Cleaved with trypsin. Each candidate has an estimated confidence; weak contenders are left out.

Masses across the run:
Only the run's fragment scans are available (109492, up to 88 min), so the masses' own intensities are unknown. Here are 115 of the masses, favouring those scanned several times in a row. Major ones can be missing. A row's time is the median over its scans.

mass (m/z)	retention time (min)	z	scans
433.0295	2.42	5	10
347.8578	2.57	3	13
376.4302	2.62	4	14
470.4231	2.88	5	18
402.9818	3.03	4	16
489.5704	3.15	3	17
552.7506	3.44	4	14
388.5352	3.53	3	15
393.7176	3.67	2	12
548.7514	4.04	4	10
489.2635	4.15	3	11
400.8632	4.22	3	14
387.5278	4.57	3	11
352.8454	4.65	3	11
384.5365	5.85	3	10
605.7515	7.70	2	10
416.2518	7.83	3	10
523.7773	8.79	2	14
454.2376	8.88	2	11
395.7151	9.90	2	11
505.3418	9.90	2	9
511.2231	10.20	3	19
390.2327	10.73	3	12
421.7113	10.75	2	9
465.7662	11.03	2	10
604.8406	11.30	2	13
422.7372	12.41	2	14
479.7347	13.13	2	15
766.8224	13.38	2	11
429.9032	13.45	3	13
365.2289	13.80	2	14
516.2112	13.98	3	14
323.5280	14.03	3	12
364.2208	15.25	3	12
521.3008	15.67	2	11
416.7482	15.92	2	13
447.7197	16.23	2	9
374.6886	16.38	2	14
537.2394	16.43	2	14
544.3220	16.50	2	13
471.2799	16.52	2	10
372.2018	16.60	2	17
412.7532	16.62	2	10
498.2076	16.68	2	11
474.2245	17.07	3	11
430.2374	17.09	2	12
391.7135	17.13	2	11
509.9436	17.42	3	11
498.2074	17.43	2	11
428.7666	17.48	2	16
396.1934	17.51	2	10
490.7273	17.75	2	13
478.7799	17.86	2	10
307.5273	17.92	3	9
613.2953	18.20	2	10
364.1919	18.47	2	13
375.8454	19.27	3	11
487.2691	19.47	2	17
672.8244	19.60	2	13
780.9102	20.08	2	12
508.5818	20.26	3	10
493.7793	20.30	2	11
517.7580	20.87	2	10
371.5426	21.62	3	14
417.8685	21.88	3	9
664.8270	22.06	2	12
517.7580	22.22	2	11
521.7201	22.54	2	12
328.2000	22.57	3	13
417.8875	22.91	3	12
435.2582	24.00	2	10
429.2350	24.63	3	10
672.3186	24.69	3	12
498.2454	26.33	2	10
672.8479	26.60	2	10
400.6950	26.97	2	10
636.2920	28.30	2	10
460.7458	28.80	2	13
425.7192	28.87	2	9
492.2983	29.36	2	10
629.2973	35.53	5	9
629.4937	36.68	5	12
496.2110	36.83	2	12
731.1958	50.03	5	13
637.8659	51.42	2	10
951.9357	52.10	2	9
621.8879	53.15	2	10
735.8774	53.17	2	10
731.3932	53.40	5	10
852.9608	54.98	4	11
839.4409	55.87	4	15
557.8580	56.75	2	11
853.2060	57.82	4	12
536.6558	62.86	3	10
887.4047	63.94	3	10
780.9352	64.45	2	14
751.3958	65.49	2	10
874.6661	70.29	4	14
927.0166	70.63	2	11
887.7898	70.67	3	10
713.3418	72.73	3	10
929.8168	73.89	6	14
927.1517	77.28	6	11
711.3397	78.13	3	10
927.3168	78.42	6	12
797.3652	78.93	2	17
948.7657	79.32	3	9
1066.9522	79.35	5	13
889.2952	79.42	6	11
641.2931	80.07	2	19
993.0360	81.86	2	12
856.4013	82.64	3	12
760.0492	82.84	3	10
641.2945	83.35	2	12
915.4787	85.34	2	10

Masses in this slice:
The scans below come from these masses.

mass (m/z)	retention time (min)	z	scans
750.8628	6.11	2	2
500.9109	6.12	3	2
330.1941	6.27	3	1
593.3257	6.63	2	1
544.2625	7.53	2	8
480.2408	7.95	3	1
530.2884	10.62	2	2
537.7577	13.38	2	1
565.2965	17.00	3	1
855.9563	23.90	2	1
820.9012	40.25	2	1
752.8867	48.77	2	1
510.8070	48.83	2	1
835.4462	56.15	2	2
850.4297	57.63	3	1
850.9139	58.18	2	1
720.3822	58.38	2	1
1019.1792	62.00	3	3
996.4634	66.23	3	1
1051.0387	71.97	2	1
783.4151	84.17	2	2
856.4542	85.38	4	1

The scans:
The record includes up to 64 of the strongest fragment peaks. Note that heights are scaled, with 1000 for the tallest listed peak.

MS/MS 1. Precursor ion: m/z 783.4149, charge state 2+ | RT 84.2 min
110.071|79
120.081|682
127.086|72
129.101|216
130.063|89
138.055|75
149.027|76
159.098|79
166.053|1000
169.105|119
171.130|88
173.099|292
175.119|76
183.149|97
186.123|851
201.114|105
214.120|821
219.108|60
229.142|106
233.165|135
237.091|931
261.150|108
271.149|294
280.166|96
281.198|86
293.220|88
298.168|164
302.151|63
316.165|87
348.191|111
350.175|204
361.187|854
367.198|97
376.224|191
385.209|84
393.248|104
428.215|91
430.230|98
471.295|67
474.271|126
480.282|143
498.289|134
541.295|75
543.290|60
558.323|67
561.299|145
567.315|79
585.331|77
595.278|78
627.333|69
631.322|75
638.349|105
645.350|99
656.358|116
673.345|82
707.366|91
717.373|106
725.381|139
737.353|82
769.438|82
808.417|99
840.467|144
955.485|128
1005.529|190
Assigned peaks: 166.053 = y1 | 237.091 = y2 | 350.175 = y3 | 595.278 = y6 | 1005.529 = y10 | 214.120 = b2 | 361.187 = b3 | 474.271 = b4 | 561.299 = b5 | 543.290 = b5-H2O | 840.467 = b8-H2O | 186.123 = a2 | 348.191 = int FIS | 385.209 = int SPLS | 498.289 = int PLSIS | 120.081 = immonium F
ID: NVFISPLSISSALAM(ox)
Confidence in the match: 98%

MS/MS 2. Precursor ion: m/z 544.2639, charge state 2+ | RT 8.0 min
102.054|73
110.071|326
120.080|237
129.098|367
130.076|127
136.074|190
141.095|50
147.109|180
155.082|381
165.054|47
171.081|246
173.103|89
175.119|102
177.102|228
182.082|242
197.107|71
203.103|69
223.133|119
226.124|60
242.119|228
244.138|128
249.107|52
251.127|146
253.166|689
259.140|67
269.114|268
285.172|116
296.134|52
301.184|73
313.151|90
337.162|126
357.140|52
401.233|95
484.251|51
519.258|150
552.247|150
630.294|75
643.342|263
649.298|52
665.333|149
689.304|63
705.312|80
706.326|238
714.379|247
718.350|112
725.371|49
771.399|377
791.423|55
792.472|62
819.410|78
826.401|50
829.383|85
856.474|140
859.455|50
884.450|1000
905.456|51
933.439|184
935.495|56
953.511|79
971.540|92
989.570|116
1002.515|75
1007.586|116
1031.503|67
Assigned peaks: 182.082 = y1 | 269.114 = y2 | 519.258 = y4 | 718.350 = y6 | 933.439 = y8 | 155.082 = b2 | 706.326 = b7 | 819.410 = b8 | 630.294 = y5-NH3 | 829.383 = y7-NH3 | 552.247 = b6-NH3 | 689.304 = b7-NH3 | 313.151 = int PSQ | 337.162 = int AQH | 110.071 = immonium H | 136.074 = immonium Y
ID: GPSQAQHISY
Confidence in the match: 99%

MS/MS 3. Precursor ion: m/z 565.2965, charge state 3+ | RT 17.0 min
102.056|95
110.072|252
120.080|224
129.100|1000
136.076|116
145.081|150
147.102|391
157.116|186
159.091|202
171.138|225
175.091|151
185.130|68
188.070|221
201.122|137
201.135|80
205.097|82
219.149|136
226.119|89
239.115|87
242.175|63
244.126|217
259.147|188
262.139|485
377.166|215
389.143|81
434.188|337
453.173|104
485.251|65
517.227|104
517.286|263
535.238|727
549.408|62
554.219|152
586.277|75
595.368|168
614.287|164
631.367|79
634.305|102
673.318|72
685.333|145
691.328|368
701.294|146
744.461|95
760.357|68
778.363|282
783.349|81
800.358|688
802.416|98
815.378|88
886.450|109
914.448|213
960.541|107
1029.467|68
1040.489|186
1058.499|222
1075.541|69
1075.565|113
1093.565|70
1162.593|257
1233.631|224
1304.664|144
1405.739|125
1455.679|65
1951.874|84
Assigned peaks: 631.367 = y5 | 744.461 = y6 | 960.541 = y8 | 1075.565 = y9 | 1162.593 = y10 | 1233.631 = y11 | 1304.664 = y12 | 1405.739 = y13 | 102.056 = immonium E
ID: SSLTAASDSELQDIKK isolated at M+1
Confidence in the match: 90%

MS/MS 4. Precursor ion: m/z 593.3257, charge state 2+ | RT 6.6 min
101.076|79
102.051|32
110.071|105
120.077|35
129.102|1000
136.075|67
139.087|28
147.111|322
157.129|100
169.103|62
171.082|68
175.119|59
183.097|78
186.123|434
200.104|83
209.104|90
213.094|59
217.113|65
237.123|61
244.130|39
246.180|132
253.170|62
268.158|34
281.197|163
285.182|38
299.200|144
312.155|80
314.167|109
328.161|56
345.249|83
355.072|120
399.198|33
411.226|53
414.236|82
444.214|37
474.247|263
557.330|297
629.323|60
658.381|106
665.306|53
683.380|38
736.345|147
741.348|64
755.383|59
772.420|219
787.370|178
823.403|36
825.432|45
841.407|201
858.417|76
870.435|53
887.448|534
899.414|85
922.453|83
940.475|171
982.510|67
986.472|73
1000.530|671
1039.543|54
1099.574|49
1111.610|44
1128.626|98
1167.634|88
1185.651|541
Assigned peaks: 147.111 = y1 | 246.180 = y2 | 345.249 = y3 | 557.330 = y5 | 658.381 = y6 | 772.420 = y7 | 887.448 = y8 | 1000.530 = y9 | 1128.626 = y10 | 186.123 = b2 | 414.236 = b4 | 629.323 = b6 | 841.407 = b8 | 940.475 = b9 | 1039.543 = b10 | 129.102 = y1-H2O | 281.197 = b3-H2O | 1185.651 = parent | 312.155 = int PDV | 411.226 = int PDVV
ID: GKLDNTPDVVK
Confidence in the match: 99%

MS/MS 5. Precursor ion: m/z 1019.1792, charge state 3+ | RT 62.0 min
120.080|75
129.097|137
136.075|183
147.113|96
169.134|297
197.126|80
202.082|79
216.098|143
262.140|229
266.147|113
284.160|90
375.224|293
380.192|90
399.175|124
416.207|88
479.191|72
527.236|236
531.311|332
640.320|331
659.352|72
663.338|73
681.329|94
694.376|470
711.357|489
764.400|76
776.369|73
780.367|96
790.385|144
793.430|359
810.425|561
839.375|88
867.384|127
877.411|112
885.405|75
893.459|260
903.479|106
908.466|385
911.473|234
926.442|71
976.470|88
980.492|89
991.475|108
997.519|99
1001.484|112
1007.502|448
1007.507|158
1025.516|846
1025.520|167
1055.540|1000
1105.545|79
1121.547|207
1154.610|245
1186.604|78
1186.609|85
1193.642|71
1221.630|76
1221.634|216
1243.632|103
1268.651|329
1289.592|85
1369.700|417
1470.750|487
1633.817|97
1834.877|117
Assigned peaks: 147.113 = y1 | 262.140 = y2 | 375.224 = y3 | 531.311 = y5 | 694.376 = y6 | 908.466 = y8 | 1055.540 = y9 | 1154.610 = y10 | 1268.651 = y11 | 1369.700 = y12 | 1470.750 = y13 | 1633.817 = y14 | 1834.877 = y16 | 399.175 = b3 | 527.236 = b4 | 640.320 = b5 | 711.357 = b6 | 810.425 = b7 | 911.473 = b8 | 1025.516 = b9 | 1221.634 = b11 | 1007.502 = y18-NH3++ | 893.459 = b8-H2O | 1007.507 = b9-H2O | 1105.545 = b10-NH3 | 997.519 = a9 | 1193.642 = a11 | 169.134 = int PV-CO | 197.126 = int PV | 202.082 = int SN | 216.098 = int TN | 284.160 = int PVS | 120.080 = immonium F | 136.075 = immonium Y
ID: FNHQLAVTNPVSNYTTNVFDVYGVIDK
Confidence in the match: 99%

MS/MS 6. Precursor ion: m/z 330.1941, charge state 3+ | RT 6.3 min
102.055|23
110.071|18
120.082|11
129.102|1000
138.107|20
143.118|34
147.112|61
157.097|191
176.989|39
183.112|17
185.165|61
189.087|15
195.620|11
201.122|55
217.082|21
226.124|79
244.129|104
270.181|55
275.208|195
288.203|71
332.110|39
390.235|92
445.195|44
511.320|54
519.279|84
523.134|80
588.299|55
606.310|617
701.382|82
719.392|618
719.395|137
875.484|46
Assigned peaks: 147.112 = y1 | 275.208 = y2 | 138.107 = y2++ | 390.235 = y3 | 195.620 = y3++ | 519.279 = y4 | 606.310 = y5 | 719.392 = y6 | 875.484 = y8 | 270.181 = b3 | 129.102 = y1-H2O | 588.299 = y5-H2O | 701.382 = y6-H2O | 143.118 = a2 | 157.097 = int GV | 183.112 = int LS-H2O | 189.087 = int SE-CO | 201.122 = int LS | 217.082 = int SE | 244.129 = int DK | 332.110 = int SED | 445.195 = int LSED | 102.055 = immonium E
ID: IGVLSEDKK
Confidence in the match: 99%

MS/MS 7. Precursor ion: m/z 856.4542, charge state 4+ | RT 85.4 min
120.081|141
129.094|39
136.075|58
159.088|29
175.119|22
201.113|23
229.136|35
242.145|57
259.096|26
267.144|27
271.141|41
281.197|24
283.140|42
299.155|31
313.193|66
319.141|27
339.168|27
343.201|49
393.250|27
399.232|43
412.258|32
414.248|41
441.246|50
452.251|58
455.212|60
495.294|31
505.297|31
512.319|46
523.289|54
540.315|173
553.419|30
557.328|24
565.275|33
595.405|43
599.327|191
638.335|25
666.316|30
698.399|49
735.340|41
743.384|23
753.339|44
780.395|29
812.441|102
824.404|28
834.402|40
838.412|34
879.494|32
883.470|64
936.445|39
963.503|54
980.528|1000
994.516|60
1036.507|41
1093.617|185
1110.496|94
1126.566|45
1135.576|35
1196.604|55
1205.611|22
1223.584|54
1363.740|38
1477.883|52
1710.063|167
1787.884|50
Assigned peaks: 175.119 = y1 | 414.248 = y4 | 599.327 = y6 | 698.399 = y7 | 812.441 = y8 | 883.470 = y9 | 980.528 = y10 | 1093.617 = y11 | 1363.740 = y14 | 313.193 = b4 | 441.246 = b5 | 540.315 = b6 | 879.494 = b9 | 994.516 = b10 | 1205.611 = b12 | 963.503 = y10-NH3 | 523.289 = b6-NH3 | 512.319 = a6 | 271.141 = int GNV | 283.140 = int PAN | 319.141 = int FGN | 412.258 = int LAQV | 455.212 = int PELD | 120.081 = immonium F
ID: GALAQVPELDPNSVEEIFFGNVLPANVGQAPAR isolated at M+3
Confidence in the match: 85%
Competing matches: another sequence or form (confidence 15%)

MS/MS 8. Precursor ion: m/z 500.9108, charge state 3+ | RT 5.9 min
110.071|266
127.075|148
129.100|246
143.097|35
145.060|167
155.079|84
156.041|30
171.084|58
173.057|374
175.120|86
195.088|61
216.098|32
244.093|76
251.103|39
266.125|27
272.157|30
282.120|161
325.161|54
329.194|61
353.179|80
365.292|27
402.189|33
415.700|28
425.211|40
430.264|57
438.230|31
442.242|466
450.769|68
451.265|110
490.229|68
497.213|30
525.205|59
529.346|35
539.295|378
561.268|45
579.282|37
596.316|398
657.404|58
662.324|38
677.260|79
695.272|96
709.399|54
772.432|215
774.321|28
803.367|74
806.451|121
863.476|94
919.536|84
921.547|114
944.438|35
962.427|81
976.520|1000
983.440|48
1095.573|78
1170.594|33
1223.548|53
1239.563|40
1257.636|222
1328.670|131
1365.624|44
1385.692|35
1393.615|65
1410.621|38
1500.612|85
Assigned peaks: 175.120 = y1 | 329.194 = y3 | 442.242 = y4 | 539.295 = y5 | 596.316 = y6 | 709.399 = y7 | 806.451 = y8 | 863.476 = y9 | 976.520 = y10 | 1170.594 = y12 | 1257.636 = y13 | 1328.670 = y14 | 1385.692 = y15 | 173.057 = b2 | 244.093 = b3 | 525.205 = b6 | 695.272 = b8 | 962.427 = b11 | 425.211 = y4-NH3 | 579.282 = y6-NH3 | 677.260 = b8-H2O | 774.321 = b9-H2O | 145.060 = a2 | 216.098 = a3 | 497.213 = a6 | 195.088 = int GH | 282.120 = int SGH | 110.071 = immonium H
ID: DGASGHP(ox)GPIGPP(ox)GPR
Confidence in the match: 90%

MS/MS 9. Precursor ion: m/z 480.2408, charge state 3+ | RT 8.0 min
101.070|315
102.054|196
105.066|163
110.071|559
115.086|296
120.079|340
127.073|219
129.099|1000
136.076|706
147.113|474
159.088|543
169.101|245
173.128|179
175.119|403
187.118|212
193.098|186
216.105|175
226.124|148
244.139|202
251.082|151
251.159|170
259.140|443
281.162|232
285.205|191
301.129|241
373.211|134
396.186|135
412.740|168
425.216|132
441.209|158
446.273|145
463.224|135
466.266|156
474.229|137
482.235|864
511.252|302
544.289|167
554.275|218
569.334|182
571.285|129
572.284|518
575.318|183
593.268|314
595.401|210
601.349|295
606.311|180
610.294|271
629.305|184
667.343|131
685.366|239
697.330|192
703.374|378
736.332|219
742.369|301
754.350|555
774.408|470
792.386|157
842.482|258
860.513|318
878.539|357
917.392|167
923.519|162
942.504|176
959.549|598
Assigned peaks: 175.119 = y1 | 425.216 = y3 | 482.235 = y4 | 610.294 = y5 | 697.330 = y6 | 754.350 = y7 | 301.129 = b2 | 572.284 = b5 | 685.366 = b6 | 593.268 = y5-NH3 | 736.332 = y7-H2O | 554.275 = b5-H2O | 544.289 = a5 | 101.070 = immonium Q | 110.071 = immonium H | 136.076 = immonium Y
ID: YHGTLIGSQGSYR
Confidence in the match: 99%

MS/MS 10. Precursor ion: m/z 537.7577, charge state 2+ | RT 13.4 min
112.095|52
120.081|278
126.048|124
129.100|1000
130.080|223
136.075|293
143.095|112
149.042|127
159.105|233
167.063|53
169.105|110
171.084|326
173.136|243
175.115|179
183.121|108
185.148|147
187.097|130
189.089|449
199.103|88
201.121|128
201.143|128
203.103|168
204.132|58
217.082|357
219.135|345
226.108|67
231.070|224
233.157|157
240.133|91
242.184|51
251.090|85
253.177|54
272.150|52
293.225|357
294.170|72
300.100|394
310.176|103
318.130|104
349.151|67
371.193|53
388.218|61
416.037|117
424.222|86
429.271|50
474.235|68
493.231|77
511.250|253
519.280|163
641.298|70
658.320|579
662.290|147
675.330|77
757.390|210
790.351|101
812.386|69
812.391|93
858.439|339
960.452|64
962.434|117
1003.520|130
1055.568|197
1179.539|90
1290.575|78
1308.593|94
Assigned peaks: 310.176 = y2 | 424.222 = y3 | 511.250 = y4 | 658.320 = y5 | 757.390 = y6 | 858.439 = y7 | 217.082 = b2 | 318.130 = b3 | 641.298 = y5-NH3 | 189.089 = a2 | 349.151 = int FSN | 120.081 = immonium F | 136.075 = immonium Y
ID: SETVFSNYK
Confidence in the match: 99%

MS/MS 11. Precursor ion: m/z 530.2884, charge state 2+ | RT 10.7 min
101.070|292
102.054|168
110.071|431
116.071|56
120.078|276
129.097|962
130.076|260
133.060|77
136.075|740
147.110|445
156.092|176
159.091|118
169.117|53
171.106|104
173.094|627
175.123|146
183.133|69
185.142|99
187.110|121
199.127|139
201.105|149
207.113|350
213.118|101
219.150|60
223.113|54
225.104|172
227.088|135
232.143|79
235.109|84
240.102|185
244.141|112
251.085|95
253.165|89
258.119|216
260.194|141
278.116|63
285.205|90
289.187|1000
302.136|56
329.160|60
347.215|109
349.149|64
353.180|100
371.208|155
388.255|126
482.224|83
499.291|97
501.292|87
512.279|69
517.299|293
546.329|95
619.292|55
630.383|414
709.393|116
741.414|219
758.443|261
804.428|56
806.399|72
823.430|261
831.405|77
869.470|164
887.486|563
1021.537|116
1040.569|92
Assigned peaks: 147.110 = y1 | 260.194 = y2 | 388.255 = y3 | 517.299 = y4 | 630.383 = y5 | 758.443 = y6 | 887.486 = y7 | 173.094 = b2 | 302.136 = b3 | 499.291 = y4-H2O | 741.414 = y6-NH3 | 371.208 = y6-NH3++ | 869.470 = y7-H2O | 101.070 = immonium Q | 102.054 = immonium E
ID: TAEQLEQLK
Confidence in the match: 99%

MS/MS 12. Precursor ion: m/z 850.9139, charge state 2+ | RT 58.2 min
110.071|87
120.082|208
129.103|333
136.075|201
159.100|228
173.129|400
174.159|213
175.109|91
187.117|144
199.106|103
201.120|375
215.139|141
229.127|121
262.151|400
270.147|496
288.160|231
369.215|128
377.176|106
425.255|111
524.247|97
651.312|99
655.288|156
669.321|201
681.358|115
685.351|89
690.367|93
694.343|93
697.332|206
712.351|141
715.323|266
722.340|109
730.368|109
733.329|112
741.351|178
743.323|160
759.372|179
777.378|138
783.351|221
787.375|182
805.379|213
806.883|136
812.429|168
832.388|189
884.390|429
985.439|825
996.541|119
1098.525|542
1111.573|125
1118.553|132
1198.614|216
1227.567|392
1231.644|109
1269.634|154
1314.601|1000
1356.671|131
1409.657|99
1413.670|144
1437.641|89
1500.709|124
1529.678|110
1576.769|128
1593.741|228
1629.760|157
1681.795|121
Assigned peaks: 262.151 = y2 | 377.176 = y3 | 524.247 = y4 | 655.288 = y5 | 783.351 = y6 | 884.390 = y7 | 985.439 = y8 | 1098.525 = y9 | 1227.567 = y10 | 1314.601 = y11 | 1413.670 = y12 | 1500.709 = y13 | 201.120 = b2 | 288.160 = b3 | 270.147 = b3-H2O | 369.215 = b4-H2O | 173.129 = a2 | 215.139 = int LT | 120.082 = immonium F
ID: SLSVSELTTQMFDSR
Confidence in the match: 99%

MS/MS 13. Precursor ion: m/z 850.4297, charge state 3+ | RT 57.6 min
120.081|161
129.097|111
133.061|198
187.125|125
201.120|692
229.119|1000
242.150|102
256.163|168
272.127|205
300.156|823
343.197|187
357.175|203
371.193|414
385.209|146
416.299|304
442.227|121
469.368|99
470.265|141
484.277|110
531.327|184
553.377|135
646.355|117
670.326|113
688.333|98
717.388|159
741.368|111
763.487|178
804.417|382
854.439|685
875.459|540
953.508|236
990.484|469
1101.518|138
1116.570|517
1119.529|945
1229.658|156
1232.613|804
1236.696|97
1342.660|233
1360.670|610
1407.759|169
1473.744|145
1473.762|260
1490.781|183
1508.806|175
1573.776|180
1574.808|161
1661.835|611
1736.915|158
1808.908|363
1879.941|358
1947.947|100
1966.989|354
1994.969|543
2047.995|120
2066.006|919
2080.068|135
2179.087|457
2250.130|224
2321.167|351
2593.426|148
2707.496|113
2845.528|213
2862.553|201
Assigned peaks: 416.299 = y3 | 531.327 = y4 | 646.355 = y5 | 717.388 = y6 | 804.417 = y7 | 875.459 = y8 | 990.484 = y9 | 1119.529 = y10 | 1232.613 = y11 | 1360.670 = y12 | 1473.762 = y13 | 1574.808 = y14 | 1661.835 = y15 | 1808.908 = y16 | 1879.941 = y17 | 1994.969 = y18 | 2066.006 = y19 | 2179.087 = y20 | 2250.130 = y21 | 2321.167 = y22 | 229.119 = b2 | 300.156 = b3 | 371.193 = b4 | 484.277 = b5 | 1101.518 = y10-H2O | 1342.660 = y12-H2O | 2047.995 = y19-H2O | 1116.570 = y21-H2O++ | 343.197 = a4 | 242.150 = int LQ | 272.127 = int EAA | 385.209 = int EAAL | 120.081 = immonium F
ID: VEAALADAFSTLQIEDASADDLRK
Confidence in the match: 99%

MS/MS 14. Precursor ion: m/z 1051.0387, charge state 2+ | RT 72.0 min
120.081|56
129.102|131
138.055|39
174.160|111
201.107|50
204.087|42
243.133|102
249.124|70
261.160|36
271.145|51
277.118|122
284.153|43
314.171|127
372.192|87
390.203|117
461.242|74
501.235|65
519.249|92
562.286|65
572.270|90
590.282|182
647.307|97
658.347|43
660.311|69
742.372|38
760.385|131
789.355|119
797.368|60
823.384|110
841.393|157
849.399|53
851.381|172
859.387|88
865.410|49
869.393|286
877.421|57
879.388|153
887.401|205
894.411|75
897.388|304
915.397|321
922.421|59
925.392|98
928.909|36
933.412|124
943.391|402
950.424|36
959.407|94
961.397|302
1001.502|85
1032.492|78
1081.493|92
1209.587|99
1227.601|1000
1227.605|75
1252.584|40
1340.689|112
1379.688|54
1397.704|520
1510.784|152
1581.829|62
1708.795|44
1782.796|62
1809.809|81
Assigned peaks: 660.311 = y5 | 789.355 = y6 | 1001.502 = y8 | 1227.601 = y10 | 1340.689 = y11 | 1397.704 = y12 | 1510.784 = y13 | 1581.829 = y14 | 277.118 = b2 | 390.203 = b3 | 519.249 = b4 | 590.282 = b5 | 760.385 = b7 | 129.102 = y1-H2O | 1209.587 = y10-H2O | 1379.688 = y12-H2O | 372.192 = b3-H2O | 501.235 = b4-H2O | 572.270 = b5-H2O | 742.372 = b7-H2O | 249.124 = a2 | 562.286 = a5 | 243.133 = int LE | 261.160 = int FL | 314.171 = int LEA | 461.242 = int FLEA | 120.081 = immonium F
ID: EFLEAIGLPELVENDFHK isolated at M+1
Confidence in the match: 99%

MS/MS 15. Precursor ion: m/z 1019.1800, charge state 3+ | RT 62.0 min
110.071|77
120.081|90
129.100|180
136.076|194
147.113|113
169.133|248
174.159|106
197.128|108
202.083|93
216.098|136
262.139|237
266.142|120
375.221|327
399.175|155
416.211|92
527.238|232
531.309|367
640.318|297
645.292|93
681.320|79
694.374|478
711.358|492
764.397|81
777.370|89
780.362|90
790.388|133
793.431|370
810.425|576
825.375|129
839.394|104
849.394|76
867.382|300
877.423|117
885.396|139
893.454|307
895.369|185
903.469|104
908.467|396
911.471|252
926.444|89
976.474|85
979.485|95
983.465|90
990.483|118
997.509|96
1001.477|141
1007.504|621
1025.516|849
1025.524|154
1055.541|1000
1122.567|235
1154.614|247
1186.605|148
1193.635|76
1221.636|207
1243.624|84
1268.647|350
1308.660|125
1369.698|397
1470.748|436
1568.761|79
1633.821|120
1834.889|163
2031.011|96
Same precursor as scan 5 and at about the same time. Shared peaks include that scan's y8, y9, y10, y11, y12, y13, y14 and y16.
Assigned peaks: 147.113 = y1 | 262.139 = y2 | 375.221 = y3 | 531.309 = y5 | 694.374 = y6 | 793.431 = y7 | 908.467 = y8 | 1055.541 = y9 | 1154.614 = y10 | 1268.647 = y11 | 1369.698 = y12 | 1470.748 = y13 | 1633.821 = y14 | 1834.889 = y16 | 2031.011 = y18 | 399.175 = b3 | 527.238 = b4 | 640.318 = b5 | 711.358 = b6 | 810.425 = b7 | 911.471 = b8 | 1025.516 = b9 | 1122.567 = b10 | 1221.636 = b11 | 1308.660 = b12 | 893.454 = b8-H2O | 1007.504 = b9-H2O | 1568.761 = b14-NH3 | 1193.635 = a11 | 169.133 = int PV-CO | 197.128 = int PV | 202.083 = int SN | 216.098 = int TN | 416.211 = int TTNV | 110.071 = immonium H | 120.081 = immonium F | 136.076 = immonium Y
ID: FNHQLAVTNPVSNYTTNVFDVYGVIDK
Confidence in the match: 99%

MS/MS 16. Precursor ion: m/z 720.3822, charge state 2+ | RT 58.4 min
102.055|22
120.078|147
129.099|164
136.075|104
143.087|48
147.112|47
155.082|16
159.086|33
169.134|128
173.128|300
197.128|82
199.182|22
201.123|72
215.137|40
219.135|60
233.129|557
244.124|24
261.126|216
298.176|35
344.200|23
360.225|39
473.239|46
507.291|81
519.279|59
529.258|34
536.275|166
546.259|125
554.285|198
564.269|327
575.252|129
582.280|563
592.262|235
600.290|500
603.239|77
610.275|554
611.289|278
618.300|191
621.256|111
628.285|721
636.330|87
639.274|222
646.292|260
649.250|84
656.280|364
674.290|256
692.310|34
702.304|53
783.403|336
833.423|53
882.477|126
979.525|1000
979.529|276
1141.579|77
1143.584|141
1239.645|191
Assigned peaks: 147.112 = y1 | 360.225 = y4 | 507.291 = y5 | 636.330 = y6 | 783.403 = y7 | 882.477 = y8 | 979.525 = y9 | 1239.645 = y11 | 201.123 = b2 | 298.176 = b3 | 173.128 = a2 | 473.239 = int PVFE | 102.055 = immonium E | 120.078 = immonium F | 136.075 = immonium Y
ID: SIPYPVFEFGGVK
Confidence in the match: 99%

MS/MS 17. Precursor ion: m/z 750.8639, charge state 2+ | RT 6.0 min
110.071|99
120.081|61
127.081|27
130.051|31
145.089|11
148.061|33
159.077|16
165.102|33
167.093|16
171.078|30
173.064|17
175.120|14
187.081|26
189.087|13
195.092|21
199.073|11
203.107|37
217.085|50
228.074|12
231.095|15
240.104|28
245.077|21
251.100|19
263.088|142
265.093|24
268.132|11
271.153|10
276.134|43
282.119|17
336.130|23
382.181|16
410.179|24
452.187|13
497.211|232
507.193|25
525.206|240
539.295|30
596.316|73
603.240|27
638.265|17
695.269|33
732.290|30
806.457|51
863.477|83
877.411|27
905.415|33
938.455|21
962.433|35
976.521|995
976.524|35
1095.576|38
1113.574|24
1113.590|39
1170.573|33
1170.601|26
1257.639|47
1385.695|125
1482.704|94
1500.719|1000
Same neutral mass as scan 8, at another charge and at about the same time. The peaks in common include that scan's y5, y6, y8, y9, y10, y12, y13 and y15.
Assigned peaks: 175.120 = y1 | 539.295 = y5 | 596.316 = y6 | 806.457 = y8 | 863.477 = y9 | 976.521 = y10 | 1113.574 = y11 | 1170.601 = y12 | 1257.639 = y13 | 1385.695 = y15 | 525.206 = b6 | 695.269 = b8 | 905.415 = b10 | 962.433 = b11 | 507.193 = b6-H2O | 497.211 = a6 | 1500.719 = parent | 159.077 = int AS | 171.078 = int P(ox)G | 268.132 = int P(ox)GP | 282.119 = int SGH | 110.071 = immonium H
ID: DGASGHP(ox)GPIGPP(ox)GPR
Confidence in the match: 65%
Competing matches: another sequence or form (confidence 35%)

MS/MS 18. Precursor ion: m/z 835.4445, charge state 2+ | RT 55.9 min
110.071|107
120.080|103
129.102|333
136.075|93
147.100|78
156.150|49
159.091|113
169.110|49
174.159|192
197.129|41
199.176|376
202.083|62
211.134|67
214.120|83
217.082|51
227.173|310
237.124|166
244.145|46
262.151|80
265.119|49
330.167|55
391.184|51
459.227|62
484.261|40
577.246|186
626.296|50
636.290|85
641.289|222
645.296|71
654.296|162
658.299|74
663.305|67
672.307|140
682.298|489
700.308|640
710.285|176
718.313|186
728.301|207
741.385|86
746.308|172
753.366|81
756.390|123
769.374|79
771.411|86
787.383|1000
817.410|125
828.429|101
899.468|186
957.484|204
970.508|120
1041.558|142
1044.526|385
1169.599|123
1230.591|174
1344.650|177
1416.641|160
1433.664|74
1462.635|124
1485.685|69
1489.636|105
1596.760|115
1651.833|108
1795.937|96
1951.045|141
Assigned peaks: 391.184 = y3 | 577.246 = y5 | 787.383 = y7 | 957.484 = y9 | 1044.526 = y10 | 1230.591 = y11 | 1344.650 = y12 | 227.173 = b2 | 129.102 = y1-H2O | 672.307 = y6-H2O | 769.374 = y7-H2O | 159.091 = immonium W
ID: LIVNWSGIPIGEEDK
Confidence in the match: 99%

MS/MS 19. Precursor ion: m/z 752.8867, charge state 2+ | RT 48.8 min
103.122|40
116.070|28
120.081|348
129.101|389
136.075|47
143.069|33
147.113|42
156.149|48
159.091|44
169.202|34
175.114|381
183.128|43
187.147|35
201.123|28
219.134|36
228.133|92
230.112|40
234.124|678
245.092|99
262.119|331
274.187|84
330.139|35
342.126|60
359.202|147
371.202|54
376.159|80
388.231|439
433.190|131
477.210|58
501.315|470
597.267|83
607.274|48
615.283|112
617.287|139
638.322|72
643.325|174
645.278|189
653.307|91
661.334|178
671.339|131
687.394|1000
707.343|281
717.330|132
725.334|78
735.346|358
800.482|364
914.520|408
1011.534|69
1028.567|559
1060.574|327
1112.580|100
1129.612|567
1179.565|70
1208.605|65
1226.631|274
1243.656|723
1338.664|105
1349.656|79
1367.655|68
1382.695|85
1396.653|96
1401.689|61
Assigned peaks: 274.187 = y2 | 388.231 = y3 | 501.315 = y4 | 687.394 = y5 | 800.482 = y6 | 914.520 = y7 | 1028.567 = y8 | 1129.612 = y9 | 1243.656 = y10 | 262.119 = b2 | 376.159 = b3 | 477.210 = b4 | 371.202 = y3-NH3 | 1011.534 = y8-NH3 | 1112.580 = y9-NH3 | 1226.631 = y10-NH3 | 245.092 = b2-NH3 | 234.124 = a2 | 228.133 = int NL | 330.139 = int NTN | 120.081 = immonium F | 159.091 = immonium W
ID: NFNTNNLWINVR
Confidence in the match: 99%

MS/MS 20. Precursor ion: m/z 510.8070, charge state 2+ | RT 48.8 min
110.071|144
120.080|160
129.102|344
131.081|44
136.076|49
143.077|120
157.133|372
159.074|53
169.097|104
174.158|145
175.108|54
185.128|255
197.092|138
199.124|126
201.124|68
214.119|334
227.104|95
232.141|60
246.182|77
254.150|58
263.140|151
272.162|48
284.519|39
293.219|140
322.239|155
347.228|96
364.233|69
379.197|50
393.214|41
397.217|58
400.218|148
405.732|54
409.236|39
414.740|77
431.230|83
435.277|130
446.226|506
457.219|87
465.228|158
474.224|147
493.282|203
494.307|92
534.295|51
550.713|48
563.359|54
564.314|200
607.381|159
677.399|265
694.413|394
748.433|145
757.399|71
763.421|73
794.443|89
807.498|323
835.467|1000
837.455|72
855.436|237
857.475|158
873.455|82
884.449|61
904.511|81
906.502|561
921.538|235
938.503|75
Assigned peaks: 246.182 = y2 | 347.228 = y3 | 607.381 = y5 | 694.413 = y6 | 807.498 = y7 | 921.538 = y8 | 214.119 = b2 | 129.102 = y1-H2O | 904.511 = y8-NH3 | 197.092 = b2-NH3 | 857.475 = b8-NH3 | 120.080 = immonium F
ID: VNLSLFTVK
Confidence in the match: 99%
Looks chimeric with: IASALEIFR (2+), giving 185.128 = b2 | 272.162 = b3 | 564.314 = y4 | 677.399 = y5 | 748.433 = y6 | 835.467 = y7 | 906.502 = y8

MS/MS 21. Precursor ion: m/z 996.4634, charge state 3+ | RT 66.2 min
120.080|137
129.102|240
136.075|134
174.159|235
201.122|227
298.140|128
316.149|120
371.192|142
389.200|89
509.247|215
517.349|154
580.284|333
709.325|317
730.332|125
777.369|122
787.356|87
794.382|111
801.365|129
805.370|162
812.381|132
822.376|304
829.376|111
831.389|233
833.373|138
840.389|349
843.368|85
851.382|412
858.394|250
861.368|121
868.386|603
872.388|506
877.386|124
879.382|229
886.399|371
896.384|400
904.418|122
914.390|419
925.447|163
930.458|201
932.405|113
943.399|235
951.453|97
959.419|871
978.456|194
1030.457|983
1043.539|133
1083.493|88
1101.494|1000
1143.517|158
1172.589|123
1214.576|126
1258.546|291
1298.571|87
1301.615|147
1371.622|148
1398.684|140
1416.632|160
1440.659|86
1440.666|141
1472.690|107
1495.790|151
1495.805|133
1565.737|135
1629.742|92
Assigned peaks: 509.247 = y4 | 580.284 = y5 | 709.325 = y6 | 872.388 = y7 | 959.419 = y8 | 1030.457 = y9 | 1101.494 = y10 | 1214.576 = y11 | 1301.615 = y12 | 1416.632 = y13 | 201.122 = b2 | 389.200 = b4 | 730.332 = b7 | 801.365 = b8 | 858.394 = b9 | 1143.517 = b12 | 1258.546 = b13 | 1371.622 = b14 | 1083.493 = y10-H2O | 371.192 = b4-H2O | 1440.659 = b15-H2O | 298.140 = int DIS-H2O | 316.149 = int DIS | 136.075 = immonium Y
ID: LSSTPEDAGN(deam)GIDISLDSLAASYEAGNYR
Confidence in the match: 95%

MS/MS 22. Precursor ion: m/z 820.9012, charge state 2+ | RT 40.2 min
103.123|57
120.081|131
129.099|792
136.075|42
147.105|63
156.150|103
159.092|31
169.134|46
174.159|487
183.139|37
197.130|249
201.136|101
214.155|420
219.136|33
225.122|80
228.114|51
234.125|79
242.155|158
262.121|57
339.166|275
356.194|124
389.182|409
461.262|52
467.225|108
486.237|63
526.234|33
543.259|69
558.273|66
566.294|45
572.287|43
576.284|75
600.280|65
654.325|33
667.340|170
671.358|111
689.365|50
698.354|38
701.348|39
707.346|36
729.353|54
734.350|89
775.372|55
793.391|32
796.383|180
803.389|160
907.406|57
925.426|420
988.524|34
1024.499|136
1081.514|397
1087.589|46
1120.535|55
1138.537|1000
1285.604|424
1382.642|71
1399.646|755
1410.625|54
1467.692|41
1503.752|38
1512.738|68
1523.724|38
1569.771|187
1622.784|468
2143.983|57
Assigned peaks: 467.225 = y3 | 566.294 = y4 | 667.340 = y5 | 796.383 = y6 | 925.426 = y7 | 1024.499 = y8 | 1081.514 = y9 | 1138.537 = y10 | 1285.604 = y11 | 1399.646 = y12 | 1512.738 = y13 | 356.194 = b3 | 907.406 = y7-H2O | 1120.535 = y10-H2O | 225.122 = b2-NH3 | 339.166 = b3-NH3 | 486.237 = b4-NH3 | 543.259 = b5-NH3 | 600.280 = b6-NH3 | 698.354 = b7-H2O | 214.155 = a2 | 234.125 = int NF-CO | 262.121 = int NF | 120.081 = immonium F | 136.075 = immonium Y
ID: QINFGGVEETVYER
Confidence in the match: 99%

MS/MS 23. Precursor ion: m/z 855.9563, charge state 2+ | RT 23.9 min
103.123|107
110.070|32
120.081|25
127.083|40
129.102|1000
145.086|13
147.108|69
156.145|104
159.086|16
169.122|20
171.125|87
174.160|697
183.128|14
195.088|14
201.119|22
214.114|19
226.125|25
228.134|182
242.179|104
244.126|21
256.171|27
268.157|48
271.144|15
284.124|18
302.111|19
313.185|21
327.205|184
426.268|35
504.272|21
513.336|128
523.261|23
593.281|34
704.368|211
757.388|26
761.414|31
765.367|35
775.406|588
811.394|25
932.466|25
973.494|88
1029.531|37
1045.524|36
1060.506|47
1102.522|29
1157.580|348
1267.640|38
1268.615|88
Assigned peaks: 504.272 = y6 | 761.414 = y9 | 973.494 = y11 | 1060.506 = y12 | 1157.580 = y13 | 228.134 = b2 | 327.205 = b3 | 426.268 = b4 | 129.102 = y1-H2O | 1267.640 = y14-H2O | 1268.615 = y14-NH3 | 932.466 = b9-H2O | 313.185 = int NVV
ID: INVVQPSPDGSLAASAGK
Confidence in the match: 90%

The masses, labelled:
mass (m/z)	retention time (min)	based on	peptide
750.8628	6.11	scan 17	DGASGHP(ox)GPIGPP(ox)GPR (uncertain)
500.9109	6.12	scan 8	DGASGHP(ox)GPIGPP(ox)GPR
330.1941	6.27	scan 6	IGVLSEDKK
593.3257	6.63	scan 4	GKLDNTPDVVK
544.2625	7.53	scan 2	GPSQAQHISY
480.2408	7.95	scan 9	YHGTLIGSQGSYR
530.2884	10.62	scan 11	TAEQLEQLK
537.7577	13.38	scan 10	SETVFSNYK
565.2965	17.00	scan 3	SSLTAASDSELQDIKK isolated at M+1
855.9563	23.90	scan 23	INVVQPSPDGSLAASAGK
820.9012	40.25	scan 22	QINFGGVEETVYER
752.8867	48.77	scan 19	NFNTNNLWINVR
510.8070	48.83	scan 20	VNLSLFTVK
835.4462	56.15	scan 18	LIVNWSGIPIGEEDK
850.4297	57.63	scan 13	VEAALADAFSTLQIEDASADDLRK
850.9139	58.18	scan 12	SLSVSELTTQMFDSR
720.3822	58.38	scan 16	SIPYPVFEFGGVK
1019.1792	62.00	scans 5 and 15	FNHQLAVTNPVSNYTTNVFDVYGVIDK
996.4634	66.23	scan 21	LSSTPEDAGN(deam)GIDISLDSLAASYEAGNYR
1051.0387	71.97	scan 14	EFLEAIGLPELVENDFHK isolated at M+1
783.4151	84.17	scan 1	NVFISPLSISSALAM(ox)
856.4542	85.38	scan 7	GALAQVPELDPNSVEEIFFGNVLPANVGQAPAR isolated at M+3